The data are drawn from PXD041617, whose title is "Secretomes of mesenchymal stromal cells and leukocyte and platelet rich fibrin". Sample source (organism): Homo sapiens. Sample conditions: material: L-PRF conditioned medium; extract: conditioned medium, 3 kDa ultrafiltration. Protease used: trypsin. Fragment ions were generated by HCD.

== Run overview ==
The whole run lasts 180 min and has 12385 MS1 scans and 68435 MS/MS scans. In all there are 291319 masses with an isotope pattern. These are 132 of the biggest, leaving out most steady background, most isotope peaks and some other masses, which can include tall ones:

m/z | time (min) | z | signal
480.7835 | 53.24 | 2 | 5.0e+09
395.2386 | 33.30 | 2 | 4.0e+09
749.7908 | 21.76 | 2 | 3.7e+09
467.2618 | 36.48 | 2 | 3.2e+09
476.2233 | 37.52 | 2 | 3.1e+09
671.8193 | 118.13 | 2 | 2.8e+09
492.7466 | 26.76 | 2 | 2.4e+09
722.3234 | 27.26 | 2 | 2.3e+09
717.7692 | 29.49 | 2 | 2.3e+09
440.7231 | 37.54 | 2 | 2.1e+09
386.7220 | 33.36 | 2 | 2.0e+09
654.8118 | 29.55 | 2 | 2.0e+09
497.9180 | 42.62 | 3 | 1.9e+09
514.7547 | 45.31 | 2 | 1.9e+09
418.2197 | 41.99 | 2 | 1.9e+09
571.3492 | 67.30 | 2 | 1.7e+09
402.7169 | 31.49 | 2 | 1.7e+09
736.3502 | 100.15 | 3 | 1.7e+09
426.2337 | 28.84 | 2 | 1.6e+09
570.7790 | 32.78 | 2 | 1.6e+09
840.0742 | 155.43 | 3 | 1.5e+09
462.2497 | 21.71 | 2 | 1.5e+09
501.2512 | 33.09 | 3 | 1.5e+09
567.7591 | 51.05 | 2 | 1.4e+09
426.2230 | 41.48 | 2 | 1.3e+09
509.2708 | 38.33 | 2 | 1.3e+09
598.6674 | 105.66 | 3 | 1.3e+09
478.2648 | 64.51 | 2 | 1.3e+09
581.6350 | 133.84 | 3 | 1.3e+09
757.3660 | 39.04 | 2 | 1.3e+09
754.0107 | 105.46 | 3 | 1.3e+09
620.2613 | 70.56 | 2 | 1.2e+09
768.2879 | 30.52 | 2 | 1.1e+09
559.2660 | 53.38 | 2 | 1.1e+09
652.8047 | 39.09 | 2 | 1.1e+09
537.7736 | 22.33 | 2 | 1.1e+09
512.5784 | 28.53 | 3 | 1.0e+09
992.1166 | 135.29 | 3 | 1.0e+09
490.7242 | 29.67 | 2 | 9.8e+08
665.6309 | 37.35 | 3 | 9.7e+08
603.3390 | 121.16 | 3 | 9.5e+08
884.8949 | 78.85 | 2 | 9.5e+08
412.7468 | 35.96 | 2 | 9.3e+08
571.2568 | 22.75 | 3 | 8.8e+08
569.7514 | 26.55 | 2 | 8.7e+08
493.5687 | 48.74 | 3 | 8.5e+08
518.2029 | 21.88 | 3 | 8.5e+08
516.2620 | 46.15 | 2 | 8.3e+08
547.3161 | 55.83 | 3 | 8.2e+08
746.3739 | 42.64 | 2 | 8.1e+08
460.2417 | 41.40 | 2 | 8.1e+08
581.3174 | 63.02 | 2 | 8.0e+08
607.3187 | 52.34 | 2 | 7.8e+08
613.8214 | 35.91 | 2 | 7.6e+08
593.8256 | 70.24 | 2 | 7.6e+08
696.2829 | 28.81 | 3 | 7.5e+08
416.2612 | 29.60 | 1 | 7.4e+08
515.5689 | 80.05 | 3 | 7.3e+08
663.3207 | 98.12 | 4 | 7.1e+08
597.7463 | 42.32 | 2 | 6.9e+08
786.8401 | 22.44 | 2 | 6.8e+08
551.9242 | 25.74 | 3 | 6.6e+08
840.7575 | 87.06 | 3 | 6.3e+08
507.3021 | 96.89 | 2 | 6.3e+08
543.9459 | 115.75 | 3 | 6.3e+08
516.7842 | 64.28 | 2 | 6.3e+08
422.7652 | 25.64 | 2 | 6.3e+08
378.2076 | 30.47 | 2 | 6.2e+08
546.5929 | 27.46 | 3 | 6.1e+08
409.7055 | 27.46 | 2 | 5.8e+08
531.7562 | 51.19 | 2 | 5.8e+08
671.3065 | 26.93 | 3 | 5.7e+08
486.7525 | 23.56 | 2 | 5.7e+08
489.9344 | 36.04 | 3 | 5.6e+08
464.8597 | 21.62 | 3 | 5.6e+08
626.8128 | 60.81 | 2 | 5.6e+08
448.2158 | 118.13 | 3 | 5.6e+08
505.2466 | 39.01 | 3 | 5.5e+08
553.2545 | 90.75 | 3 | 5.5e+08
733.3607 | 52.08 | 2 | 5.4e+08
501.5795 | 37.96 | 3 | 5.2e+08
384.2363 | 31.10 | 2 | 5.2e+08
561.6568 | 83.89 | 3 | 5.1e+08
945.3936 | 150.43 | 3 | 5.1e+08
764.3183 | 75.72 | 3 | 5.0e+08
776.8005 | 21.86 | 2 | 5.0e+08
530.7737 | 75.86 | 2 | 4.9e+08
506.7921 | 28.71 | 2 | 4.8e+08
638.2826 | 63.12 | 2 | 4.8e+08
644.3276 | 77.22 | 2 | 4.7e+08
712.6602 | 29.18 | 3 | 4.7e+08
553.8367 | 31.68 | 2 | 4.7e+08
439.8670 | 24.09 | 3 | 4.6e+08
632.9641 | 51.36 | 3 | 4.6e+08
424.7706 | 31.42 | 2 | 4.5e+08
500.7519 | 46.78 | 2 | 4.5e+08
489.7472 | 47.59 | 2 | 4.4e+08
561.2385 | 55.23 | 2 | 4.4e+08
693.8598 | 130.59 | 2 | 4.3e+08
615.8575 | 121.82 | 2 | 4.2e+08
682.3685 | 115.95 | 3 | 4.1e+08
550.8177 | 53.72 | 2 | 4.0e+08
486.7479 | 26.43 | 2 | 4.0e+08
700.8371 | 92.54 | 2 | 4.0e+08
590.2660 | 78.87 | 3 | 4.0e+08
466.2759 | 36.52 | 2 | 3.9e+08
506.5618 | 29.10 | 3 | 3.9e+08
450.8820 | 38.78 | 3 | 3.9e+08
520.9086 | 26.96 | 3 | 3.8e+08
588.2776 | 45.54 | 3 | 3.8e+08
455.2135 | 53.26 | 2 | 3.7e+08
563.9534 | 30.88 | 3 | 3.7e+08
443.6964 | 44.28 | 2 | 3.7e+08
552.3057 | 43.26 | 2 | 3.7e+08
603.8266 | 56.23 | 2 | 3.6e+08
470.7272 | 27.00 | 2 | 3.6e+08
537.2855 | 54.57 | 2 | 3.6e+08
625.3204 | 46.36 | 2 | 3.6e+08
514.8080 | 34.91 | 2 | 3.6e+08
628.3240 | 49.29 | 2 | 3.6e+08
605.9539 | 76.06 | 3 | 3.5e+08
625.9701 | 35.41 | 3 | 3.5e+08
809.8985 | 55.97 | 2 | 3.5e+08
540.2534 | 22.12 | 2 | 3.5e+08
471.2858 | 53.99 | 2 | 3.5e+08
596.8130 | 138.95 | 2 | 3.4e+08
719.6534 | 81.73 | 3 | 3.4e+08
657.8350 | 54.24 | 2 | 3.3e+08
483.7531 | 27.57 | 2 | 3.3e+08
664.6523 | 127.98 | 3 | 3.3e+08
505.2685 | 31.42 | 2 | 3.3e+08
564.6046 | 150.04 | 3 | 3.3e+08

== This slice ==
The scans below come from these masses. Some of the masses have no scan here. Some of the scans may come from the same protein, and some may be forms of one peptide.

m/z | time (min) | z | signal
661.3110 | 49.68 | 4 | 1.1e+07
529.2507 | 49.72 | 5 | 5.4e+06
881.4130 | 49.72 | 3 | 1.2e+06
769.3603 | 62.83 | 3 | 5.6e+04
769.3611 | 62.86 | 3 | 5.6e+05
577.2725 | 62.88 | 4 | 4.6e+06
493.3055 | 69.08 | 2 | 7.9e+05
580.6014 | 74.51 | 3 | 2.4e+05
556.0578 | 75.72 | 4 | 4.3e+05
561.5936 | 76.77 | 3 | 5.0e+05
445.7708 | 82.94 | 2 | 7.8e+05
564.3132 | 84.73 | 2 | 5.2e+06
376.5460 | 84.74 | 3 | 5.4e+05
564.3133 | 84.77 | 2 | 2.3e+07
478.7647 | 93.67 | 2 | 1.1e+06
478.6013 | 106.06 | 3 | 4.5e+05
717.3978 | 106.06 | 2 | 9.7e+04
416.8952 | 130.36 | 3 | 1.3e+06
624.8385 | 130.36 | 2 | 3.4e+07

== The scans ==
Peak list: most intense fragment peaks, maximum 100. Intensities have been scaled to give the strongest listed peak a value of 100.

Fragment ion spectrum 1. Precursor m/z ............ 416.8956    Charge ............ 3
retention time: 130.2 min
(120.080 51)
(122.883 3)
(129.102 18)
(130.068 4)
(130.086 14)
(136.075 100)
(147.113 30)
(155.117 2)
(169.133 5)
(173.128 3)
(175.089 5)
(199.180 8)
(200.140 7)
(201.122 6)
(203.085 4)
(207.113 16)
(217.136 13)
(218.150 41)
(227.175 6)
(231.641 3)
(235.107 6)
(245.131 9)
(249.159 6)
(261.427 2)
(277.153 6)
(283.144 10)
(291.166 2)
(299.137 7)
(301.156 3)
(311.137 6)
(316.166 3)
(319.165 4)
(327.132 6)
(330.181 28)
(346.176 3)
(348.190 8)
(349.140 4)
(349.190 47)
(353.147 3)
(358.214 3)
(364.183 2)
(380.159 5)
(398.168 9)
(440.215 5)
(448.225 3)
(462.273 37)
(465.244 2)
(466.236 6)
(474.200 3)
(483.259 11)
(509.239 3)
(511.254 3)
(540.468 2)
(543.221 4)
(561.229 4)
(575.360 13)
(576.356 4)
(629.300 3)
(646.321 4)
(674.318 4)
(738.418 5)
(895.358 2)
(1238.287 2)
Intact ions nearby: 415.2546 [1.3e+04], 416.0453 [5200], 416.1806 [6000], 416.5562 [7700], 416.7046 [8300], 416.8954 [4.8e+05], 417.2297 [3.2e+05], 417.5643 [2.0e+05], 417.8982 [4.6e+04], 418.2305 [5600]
Top hit: LSFYYLIMAK, very strong, 99%
Matched peaks: {"imm Y": 136.075, "imm F": 120.080, "y3": 349.190, "y2": 218.150, "y4": 462.273, "y1": 147.113, "b3-H2O": 330.181, "y1-H2O": 129.102, "SF-CO internal": 207.113, "y1-NH3": 130.086, "y5": 575.360, "IM-CO internal": 217.136, "a4": 483.259, "FY-CO internal": 283.144, "IM internal": 245.131, "SFY internal": 398.168, "b3": 348.190, "LI-CO internal": 199.180, "y2-H2O": 200.140, "YY-CO internal": 299.137, "YL internal": 277.153, "YL-CO internal": 249.159, "FY internal": 311.137, "LI internal": 227.175, "SF internal": 235.107, "YY internal": 327.132, "b2": 201.122, "SFY-H2O internal": 380.159, "YYL internal": 440.215, "y6": 738.418, "MA-CO internal": 175.089, "a5": 646.321, "b5": 674.318, "MA internal": 203.085, "b4": 511.254, "LIM internal": 358.214, "FYY internal": 474.200, "y4^2": 231.641, "a2": 173.128, "IMA internal": 316.166}

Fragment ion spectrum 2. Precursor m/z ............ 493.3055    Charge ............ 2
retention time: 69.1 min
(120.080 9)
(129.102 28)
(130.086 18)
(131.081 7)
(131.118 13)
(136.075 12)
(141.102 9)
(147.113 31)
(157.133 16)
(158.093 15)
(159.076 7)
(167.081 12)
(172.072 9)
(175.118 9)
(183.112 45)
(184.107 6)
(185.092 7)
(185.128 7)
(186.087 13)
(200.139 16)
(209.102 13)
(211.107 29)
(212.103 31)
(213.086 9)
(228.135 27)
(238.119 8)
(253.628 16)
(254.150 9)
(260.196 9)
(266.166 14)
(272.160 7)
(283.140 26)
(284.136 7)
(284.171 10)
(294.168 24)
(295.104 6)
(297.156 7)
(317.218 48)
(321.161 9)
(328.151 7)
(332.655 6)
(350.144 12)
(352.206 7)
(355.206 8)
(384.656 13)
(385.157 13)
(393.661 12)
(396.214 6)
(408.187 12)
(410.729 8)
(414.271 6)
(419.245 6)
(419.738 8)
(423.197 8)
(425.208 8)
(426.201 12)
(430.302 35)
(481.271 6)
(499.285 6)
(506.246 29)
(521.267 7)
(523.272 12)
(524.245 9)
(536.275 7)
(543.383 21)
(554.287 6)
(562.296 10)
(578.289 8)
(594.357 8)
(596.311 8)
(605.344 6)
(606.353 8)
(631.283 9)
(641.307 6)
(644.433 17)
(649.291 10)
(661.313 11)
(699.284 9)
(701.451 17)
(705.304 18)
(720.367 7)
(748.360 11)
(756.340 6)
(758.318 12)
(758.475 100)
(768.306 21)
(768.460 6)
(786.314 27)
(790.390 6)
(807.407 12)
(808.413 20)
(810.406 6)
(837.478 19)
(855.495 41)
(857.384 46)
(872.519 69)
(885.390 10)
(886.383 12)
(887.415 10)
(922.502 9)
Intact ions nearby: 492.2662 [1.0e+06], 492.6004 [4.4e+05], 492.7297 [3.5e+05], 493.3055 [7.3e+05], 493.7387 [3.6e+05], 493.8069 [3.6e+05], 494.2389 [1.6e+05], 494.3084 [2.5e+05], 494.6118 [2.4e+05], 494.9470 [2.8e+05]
Top hit: LNGGTLLGLK, very strong, 99%
Matched peaks: {"y8": 758.475, "y9": 872.519, "y3": 317.218, "y9-NH3": 855.495, "y4": 430.302, "y1": 147.113, "b2-NH3": 211.107, "y1-H2O": 129.102, "b2": 228.135, "y5": 543.383, "y1-NH3": 130.086, "y7": 701.451, "y6": 644.433, "a2": 200.139, "b5-NH3": 426.201, "y2": 260.196, "GTL-H2O internal": 254.150, "GTL internal": 272.160}

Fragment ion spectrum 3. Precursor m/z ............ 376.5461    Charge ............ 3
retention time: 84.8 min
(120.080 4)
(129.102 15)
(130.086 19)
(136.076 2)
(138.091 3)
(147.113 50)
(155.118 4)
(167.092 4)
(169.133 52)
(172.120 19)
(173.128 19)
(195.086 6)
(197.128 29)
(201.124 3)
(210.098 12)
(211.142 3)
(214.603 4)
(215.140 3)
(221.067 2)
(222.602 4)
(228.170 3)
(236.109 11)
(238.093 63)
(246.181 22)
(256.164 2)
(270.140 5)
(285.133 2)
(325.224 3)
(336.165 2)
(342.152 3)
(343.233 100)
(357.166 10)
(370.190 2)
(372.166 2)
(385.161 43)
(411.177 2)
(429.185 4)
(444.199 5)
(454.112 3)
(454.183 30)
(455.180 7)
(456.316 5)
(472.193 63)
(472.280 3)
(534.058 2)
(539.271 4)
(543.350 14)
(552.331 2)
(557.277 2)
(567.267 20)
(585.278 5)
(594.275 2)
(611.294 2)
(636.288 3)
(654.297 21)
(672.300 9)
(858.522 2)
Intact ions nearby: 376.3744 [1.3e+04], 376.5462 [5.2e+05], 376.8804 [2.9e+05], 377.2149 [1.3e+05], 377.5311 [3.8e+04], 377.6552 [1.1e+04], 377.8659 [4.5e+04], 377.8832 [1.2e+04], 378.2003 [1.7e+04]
Top hit: (carb)-GHFSISIPVK, strong, 90%
Matched peaks: {"y3": 343.233, "b2": 238.093, "b4": 472.193, "PV-CO internal": 169.133, "y1": 147.113, "b3": 385.161, "b4-H2O": 454.183, "PV internal": 197.128, "y2": 246.181, "b6-H2O": 654.297, "b5-H2O": 567.267, "SI-CO internal": 173.128, "y1-NH3": 130.086, "y3^2": 172.120, "y1-H2O": 129.102, "y5": 543.350, "a2": 210.098, "a3": 357.166, "b5": 585.278, "y4": 456.316, "a4": 444.199, "imm F": 120.080, "y2-H2O": 228.170, "y3-H2O": 325.224, "IP internal": 211.142, "SI internal": 201.124, "HF internal": 285.133, "HFS internal": 372.166}

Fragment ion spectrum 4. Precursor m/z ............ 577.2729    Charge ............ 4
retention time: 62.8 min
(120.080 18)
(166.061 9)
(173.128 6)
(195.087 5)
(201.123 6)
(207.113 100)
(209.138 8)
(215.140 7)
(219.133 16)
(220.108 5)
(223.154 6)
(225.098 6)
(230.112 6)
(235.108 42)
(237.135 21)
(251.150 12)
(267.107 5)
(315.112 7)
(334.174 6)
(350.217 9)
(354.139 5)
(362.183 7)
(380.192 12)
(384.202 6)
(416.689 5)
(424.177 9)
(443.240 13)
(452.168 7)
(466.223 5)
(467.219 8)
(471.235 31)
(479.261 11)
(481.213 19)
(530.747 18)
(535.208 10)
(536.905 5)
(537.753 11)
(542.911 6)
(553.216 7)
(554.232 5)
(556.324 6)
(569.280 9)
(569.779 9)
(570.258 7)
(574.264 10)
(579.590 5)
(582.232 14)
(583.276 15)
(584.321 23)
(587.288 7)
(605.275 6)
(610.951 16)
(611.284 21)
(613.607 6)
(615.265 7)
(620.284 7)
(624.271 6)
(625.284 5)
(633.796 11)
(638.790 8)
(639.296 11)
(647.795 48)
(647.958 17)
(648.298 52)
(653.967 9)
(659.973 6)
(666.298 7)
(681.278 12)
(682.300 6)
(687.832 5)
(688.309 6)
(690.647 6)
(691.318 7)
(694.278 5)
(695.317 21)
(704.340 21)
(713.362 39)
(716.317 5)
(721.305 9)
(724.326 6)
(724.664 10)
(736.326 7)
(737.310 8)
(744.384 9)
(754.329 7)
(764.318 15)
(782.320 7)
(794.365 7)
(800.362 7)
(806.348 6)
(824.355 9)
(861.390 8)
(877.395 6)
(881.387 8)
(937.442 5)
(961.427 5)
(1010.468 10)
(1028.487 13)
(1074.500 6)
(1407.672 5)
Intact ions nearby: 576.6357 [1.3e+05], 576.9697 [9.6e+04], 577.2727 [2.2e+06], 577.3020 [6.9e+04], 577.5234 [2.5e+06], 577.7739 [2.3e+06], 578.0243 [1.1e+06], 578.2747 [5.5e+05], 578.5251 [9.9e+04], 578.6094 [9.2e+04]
Top hit: SFVHLEPMSHELPC(cam)GHTQTV, very strong, 99%
Matched peaks: {"a2": 207.113, "b11^2 13C": 648.298, "b11^2": 647.795, "b2": 235.108, "b6": 713.362, "b4": 471.235, "b5": 584.321, "PMSHEL internal": 695.317, "b12^2": 704.340, "imm F": 120.080, "y2": 219.133, "b10^2": 583.276, "PMSHE internal": 582.232, "a4": 443.240, "b9": 1028.487, "HLE internal": 380.192, "PC(cam)GHTQ internal": 681.278, "VHLE internal": 479.261, "b11-H2O^2 13C": 639.296, "b9-H2O": 1010.468, "b17^3": 653.967, "VHL internal": 350.217, "b15^2": 861.390, "y8-H2O": 881.387, "b11-H2O^2": 638.790, "b16^3": 620.284, "HLE-H2O internal": 362.183, "PC(cam)GHT internal": 553.216, "PC(cam)GH internal": 452.168, "PC(cam)G internal": 315.112, "y2-H2O": 201.123, "FVH internal": 384.202, "a5": 556.324, "b3": 334.174, "SHE internal": 354.139, "b12": 1407.672}

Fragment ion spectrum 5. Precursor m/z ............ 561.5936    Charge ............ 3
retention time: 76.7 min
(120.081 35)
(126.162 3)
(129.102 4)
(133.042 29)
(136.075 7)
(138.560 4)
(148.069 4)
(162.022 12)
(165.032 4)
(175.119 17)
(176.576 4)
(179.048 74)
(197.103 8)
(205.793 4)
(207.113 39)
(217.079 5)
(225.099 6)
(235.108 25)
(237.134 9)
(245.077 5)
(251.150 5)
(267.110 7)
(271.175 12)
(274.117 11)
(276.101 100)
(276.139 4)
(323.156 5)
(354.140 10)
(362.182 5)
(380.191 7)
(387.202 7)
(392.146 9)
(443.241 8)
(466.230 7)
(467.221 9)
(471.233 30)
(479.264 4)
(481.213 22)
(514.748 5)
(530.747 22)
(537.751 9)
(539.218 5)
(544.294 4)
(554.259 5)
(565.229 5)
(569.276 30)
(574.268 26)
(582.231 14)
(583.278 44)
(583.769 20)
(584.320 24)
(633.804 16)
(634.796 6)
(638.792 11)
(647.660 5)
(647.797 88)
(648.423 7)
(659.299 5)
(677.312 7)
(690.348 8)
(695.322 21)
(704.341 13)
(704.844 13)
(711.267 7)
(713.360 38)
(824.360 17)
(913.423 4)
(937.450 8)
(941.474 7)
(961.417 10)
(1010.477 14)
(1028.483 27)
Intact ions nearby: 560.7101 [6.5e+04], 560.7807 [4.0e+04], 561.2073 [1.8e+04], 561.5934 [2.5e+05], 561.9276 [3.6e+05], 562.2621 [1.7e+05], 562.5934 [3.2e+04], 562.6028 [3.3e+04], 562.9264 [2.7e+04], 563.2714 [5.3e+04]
Relative to scan 4, this peptide measures about 623.30 Da lighter. Recurring here: that scan's b2, b4, b5, b6, b9, b10^2, b11^2 and b12^2.
Top hit: SFVHLEPMSHELPC(cam), very strong, 99%
Matched peaks: {"y2": 276.101, "b11^2": 647.797, "y1": 179.048, "b10^2": 583.278, "a2": 207.113, "b6": 713.360, "imm F": 120.081, "b4": 471.233, "imm C(cam)": 133.042, "b9": 1028.483, "b10-H2O^2": 574.268, "b2": 235.108, "b5": 584.320, "PMSHEL internal": 695.322, "b9-H2O": 1010.477, "PMSHE internal": 582.231, "b12^2 13C": 704.844, "b12^2": 704.341, "b11-H2O^2": 638.792, "SHE internal": 354.140, "SHEL internal": 467.221, "VH internal": 237.134, "SH-CO internal": 197.103, "a4": 443.241, "HLE internal": 380.191, "HE internal": 267.110, "SH internal": 225.099, "b9^2": 514.748, "HL internal": 251.150, "HLE-H2O internal": 362.182, "VHLE internal": 479.264}

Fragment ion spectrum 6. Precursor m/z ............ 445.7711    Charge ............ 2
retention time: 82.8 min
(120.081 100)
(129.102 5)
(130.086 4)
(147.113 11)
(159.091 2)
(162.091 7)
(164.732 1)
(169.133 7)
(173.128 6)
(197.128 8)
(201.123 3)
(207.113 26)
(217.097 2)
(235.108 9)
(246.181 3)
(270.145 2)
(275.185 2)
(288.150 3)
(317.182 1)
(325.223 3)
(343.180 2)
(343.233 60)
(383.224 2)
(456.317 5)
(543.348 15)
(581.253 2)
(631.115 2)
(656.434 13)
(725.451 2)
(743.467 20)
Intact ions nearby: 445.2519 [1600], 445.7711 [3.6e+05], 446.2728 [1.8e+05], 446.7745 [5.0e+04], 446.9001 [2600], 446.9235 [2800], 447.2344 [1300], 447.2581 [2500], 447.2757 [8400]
Compared with scan 3, the neutral mass is about 237.09 Da lighter. Shared peaks include that scan's y1, y2, y3, y4 and y5. Moved by the same mass: scan 3's b4 to 235.108 (b2 here).
Top hit: FSISIPVK, very strong, 99%
Matched peaks: {"imm F": 120.081, "y3": 343.233, "a2": 207.113, "y7": 743.467, "y5": 543.348, "y6": 656.434, "y1": 147.113, "b2": 235.108, "PV internal": 197.128, "PV-CO internal": 169.133, "SI-CO internal": 173.128, "y4": 456.317, "y1-H2O": 129.102, "y1-NH3": 130.086, "SI internal": 201.123, "y2": 246.181, "y3-H2O": 325.223, "b2-H2O": 217.097, "y7-H2O": 725.451}

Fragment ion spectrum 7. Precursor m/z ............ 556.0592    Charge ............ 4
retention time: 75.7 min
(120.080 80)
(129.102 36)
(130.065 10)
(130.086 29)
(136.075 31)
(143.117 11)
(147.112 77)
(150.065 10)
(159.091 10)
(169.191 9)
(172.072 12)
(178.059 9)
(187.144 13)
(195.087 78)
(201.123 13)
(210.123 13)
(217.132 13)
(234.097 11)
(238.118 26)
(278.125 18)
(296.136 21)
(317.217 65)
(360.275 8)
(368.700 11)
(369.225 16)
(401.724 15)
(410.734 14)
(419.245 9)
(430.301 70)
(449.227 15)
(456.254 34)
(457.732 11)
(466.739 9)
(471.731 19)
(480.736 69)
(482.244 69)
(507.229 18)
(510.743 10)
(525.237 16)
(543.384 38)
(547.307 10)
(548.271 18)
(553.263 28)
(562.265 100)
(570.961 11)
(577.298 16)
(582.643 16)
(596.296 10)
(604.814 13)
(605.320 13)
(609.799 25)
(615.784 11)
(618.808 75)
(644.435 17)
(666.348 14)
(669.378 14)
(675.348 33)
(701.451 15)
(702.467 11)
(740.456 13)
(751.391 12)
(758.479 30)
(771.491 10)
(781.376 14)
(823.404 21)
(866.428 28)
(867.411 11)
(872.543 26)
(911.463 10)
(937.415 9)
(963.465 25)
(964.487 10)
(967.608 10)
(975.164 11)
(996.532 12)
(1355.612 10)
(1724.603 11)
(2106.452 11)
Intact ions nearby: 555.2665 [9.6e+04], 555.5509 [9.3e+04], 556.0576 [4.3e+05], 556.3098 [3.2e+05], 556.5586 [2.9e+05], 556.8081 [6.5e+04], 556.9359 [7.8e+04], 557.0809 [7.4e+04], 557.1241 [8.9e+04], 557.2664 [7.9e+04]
Compared with scan 2, the neutral mass is about 1235.61 Da heavier. The peaks in common include that scan's y1, y3, y4, y5, y6, y7 and y8.
Top hit: GHTQTVQAHYILNGGTLLGLK, very strong, 99%
Matched peaks: {"b10^2": 562.265, "b2": 195.087, "y1": 147.112, "b11^2": 618.808, "y4": 430.301, "b9^2": 480.736, "y3": 317.217, "y5": 543.384, "y1-H2O": 129.102, "b12^2": 675.348, "imm Y": 136.075, "y8": 758.479, "y1-NH3": 130.086, "b10-H2O^2": 553.263, "b11-H2O^2": 609.799, "b8": 823.404, "b3": 296.136, "b9-H2O^2": 471.731, "b3-H2O": 278.125, "b5-H2O": 507.229, "y6": 644.435, "b5": 525.237, "y7": 701.451, "b12-H2O^2": 666.348, "TV internal": 201.123, "y8-H2O": 740.456, "NG internal": 172.072}

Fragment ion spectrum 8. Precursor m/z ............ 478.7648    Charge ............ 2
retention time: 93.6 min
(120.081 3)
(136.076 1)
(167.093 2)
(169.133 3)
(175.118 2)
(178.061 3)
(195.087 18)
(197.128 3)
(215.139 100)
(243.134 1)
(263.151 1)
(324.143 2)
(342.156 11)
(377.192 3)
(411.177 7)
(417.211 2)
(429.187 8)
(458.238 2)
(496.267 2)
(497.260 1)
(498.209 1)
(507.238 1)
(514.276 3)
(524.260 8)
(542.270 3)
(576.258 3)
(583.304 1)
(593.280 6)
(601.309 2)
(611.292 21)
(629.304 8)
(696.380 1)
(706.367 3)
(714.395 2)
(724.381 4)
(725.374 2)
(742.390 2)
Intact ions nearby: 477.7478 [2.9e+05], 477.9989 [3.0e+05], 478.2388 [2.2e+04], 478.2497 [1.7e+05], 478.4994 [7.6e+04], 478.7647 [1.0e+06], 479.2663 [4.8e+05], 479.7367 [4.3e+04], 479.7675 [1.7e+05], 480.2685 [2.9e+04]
Top hit: GHFSISIPV, very strong, 99%
Matched peaks: {"y2": 215.139, "b6-H2O": 611.292, "b2": 195.087, "b3": 342.156, "b4": 429.187, "b5-H2O": 524.260, "b6": 629.304, "b4-H2O": 411.177, "b7-H2O": 724.381, "b5": 542.270, "a5": 514.276, "imm F": 120.081, "y2-H2O": 197.128, "a2": 167.093, "b3-H2O": 324.143, "a7": 714.395, "a6": 601.309, "b7": 742.390}

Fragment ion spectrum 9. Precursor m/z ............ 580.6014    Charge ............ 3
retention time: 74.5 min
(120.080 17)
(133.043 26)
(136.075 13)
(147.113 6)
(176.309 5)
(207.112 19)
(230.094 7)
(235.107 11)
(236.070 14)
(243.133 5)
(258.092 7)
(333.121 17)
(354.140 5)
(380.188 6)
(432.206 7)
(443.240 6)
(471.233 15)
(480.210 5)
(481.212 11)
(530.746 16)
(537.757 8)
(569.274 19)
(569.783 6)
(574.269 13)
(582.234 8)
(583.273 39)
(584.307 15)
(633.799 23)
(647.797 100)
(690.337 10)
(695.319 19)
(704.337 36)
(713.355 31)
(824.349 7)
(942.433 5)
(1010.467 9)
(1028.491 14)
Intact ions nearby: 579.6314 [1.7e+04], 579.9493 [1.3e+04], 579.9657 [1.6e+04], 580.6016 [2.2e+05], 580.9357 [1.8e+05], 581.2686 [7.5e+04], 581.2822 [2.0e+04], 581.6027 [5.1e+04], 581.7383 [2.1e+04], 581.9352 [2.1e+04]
Compared with scan 5, this peptide measures about 57.02 Da heavier. The peaks in common include scan 5's b2, b4, b6, b9, b10^2, b11^2 and b12^2. Moved by the same mass: that scan's y1 to 236.070 (y2 here), y2 to 333.121 (y3 here).
Top hit: SFVHLEPMSHELPC(cam)G, very strong, 99%
Matched peaks: {"b11^2": 647.797, "b10^2": 583.273, "b12^2": 704.337, "b6": 713.355, "imm C(cam)": 133.043, "a2": 207.112, "PMSHEL internal": 695.319, "imm F": 120.080, "y3": 333.121, "b4": 471.233, "y2": 236.070, "b9": 1028.491, "b10-H2O^2": 574.269, "b2": 235.107, "b9-H2O": 1010.467, "PMSHE internal": 582.234, "PC(cam) internal": 258.092, "PC(cam)-CO internal": 230.094, "HLE internal": 380.188, "a4": 443.240, "SHE internal": 354.140, "LE internal": 243.133}

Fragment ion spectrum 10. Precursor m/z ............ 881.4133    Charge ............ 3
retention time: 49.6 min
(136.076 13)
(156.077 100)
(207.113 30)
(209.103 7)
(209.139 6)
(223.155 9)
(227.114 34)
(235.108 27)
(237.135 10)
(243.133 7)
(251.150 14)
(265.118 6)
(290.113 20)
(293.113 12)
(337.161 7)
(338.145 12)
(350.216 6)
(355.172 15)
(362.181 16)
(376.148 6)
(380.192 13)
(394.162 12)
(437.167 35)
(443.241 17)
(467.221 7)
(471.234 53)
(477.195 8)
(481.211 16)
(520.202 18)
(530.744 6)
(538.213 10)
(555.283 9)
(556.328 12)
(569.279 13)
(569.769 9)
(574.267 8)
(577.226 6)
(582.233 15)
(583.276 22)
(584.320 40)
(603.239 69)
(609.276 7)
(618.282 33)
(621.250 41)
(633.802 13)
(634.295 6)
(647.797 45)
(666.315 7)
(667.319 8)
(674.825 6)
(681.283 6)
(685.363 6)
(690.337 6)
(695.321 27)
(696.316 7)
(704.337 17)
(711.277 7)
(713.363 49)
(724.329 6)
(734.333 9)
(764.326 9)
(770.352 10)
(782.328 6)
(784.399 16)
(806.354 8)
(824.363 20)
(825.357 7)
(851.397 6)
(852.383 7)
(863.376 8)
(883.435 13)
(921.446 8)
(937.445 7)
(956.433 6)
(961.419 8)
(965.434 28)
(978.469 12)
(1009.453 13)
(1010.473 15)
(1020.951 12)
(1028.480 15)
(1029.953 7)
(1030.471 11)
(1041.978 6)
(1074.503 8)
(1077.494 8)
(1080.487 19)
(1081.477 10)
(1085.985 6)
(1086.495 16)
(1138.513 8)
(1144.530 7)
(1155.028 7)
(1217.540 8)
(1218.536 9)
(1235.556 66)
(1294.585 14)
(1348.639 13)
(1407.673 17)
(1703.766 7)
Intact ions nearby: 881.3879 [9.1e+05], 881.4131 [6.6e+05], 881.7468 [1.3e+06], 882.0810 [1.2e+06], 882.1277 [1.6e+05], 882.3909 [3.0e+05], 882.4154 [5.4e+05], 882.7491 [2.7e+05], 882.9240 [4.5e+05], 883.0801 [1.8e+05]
Relative to scan 4, this peptide measures about 336.16 Da heavier. The peaks in common include that scan's b4, b5, b6, b9, b10^2, b11^2, b12 and b12^2. Moved by the same mass: scan 4's y2 to 555.283 (y5 here).
Top hit: SFVHLEPMSHELPC(cam)GHTQTVQAH, very strong, 99%
Matched peaks: {"y1": 156.077, "y11": 1235.556, "b4": 471.234, "b6": 713.363, "b11^2": 647.797, "b5": 584.320, "y2": 227.114, "y11^2": 618.282, "a2": 207.113, "y17^2": 965.434, "b2": 235.108, "PMSHEL internal": 695.321, "b10^2": 583.276, "b12^2": 704.337, "a4": 443.241, "b12": 1407.673, "HLE-H2O internal": 362.181, "y19^2": 1086.495, "y7": 784.399, "b9": 1028.480, "PMSHE internal": 582.233, "b9-H2O": 1010.473, "y3": 355.172, "b11": 1294.585, "HL internal": 251.150, "HLE internal": 380.192, "y12": 1348.639, "y3-NH3": 338.145, "y18-H2O^2": 1020.951, "y9": 978.469, "y20^3": 770.352, "VH internal": 237.135, "y5": 555.283, "HL-CO internal": 223.155, "y11-NH3": 1218.536, "y19-H2O^2": 1077.494, "y10": 1138.513, "y11-H2O": 1217.540, "b10-H2O^2": 574.267, "y8": 921.446, "y3-H2O": 337.161, "y11-H2O^2": 609.276, "LE internal": 243.133, "b20^2": 1144.530, "b15-H2O": 1703.766, "y6-NH3": 666.315, "b15-H2O^2": 852.383, "SHEL internal": 467.221, "y20^2": 1155.028, "y2-H2O": 209.103, "y18^2": 1029.953, "b19-H2O^2": 1085.985, "y12^2": 674.825, "VHL internal": 350.216, "a6": 685.363, "VH-CO internal": 209.139, "y17-H2O^2": 956.433, "y15^2": 851.397}

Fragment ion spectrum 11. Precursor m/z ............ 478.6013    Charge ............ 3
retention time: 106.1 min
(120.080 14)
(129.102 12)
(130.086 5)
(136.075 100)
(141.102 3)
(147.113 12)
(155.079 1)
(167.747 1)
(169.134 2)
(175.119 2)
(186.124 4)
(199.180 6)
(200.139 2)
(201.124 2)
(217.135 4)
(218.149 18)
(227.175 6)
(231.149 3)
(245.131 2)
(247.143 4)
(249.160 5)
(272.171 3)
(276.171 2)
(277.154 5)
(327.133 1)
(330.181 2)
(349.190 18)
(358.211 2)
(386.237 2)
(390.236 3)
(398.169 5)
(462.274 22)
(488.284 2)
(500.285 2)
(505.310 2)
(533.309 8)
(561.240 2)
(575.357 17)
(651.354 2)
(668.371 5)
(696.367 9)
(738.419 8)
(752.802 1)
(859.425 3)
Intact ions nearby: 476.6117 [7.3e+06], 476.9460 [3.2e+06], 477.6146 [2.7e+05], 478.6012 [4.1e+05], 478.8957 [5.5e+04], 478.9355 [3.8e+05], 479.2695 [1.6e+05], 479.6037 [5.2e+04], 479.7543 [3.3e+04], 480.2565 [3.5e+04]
Against scan 1, this peptide measures about 185.12 Da heavier. The peaks in common include that scan's y1, y2, y3, y4, y5 and y6. Shifted by that mass: that scan's b2 to 386.237 (b3 here), b3 to 533.309 (b4 here), b4 to 696.367 (b5 here), b5 to 859.425 (b6 here).
Top hit: (cam)-KLSFYYLIMAK, strong, 85%
Matched peaks: {"imm Y": 136.075, "y4": 462.274, "y3": 349.190, "y2": 218.149, "y5": 575.357, "imm F": 120.080, "y1-H2O": 129.102, "y1": 147.113, "b5": 696.367, "y6": 738.419, "b4": 533.309, "LI internal": 227.175, "LI-CO internal": 199.180, "YL internal": 277.154, "YL-CO internal": 249.160, "SFY internal": 398.169, "a5": 668.371, "y1-NH3": 130.086, "IM-CO internal": 217.135, "b1": 186.124, "YLI internal": 390.236, "b2-H2O^2": 141.102, "b6": 859.425, "IM internal": 245.131, "y2-H2O": 200.139, "a4": 505.310, "b3": 386.237, "y2-NH3": 201.124, "YY internal": 327.133}

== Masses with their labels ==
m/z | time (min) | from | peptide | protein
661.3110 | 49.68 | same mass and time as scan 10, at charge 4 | SFVHLEPMSHELPC(cam)GHTQTVQAH | A2M
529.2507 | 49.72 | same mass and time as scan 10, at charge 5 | SFVHLEPMSHELPC(cam)GHTQTVQAH | A2M
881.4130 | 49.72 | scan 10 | SFVHLEPMSHELPC(cam)GHTQTVQAH | A2M
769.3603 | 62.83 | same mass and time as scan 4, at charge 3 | SFVHLEPMSHELPC(cam)GHTQTV | A2M
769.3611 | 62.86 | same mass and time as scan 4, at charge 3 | SFVHLEPMSHELPC(cam)GHTQTV | A2M
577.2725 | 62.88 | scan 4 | SFVHLEPMSHELPC(cam)GHTQTV | A2M
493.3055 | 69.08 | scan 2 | LNGGTLLGLK | A2M
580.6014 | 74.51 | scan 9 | SFVHLEPMSHELPC(cam)G | A2M
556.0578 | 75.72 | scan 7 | GHTQTVQAHYILNGGTLLGLK | A2M
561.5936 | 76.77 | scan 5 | SFVHLEPMSHELPC(cam) | A2M
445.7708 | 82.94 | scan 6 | FSISIPVK | A2M
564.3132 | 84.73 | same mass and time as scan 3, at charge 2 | (carb)-GHFSISIPVK | A2M
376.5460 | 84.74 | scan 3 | (carb)-GHFSISIPVK | A2M
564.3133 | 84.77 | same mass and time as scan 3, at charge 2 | (carb)-GHFSISIPVK | A2M
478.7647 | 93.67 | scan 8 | GHFSISIPV | A2M
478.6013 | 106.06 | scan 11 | (cam)-KLSFYYLIMAK | A2M
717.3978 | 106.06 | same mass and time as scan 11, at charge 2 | (cam)-KLSFYYLIMAK | A2M
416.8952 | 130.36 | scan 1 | LSFYYLIMAK | A2M
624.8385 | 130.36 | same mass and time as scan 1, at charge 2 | LSFYYLIMAK | A2M

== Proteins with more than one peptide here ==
- Scans 1, 2, 3, 4, 5, 6, 7, 8, 9, 10 and 11: 11 peptides of Alpha-2-macroglobulin (A2M, P01023). These scans cover residues 457-502 and 522-531 of its 1474 residues.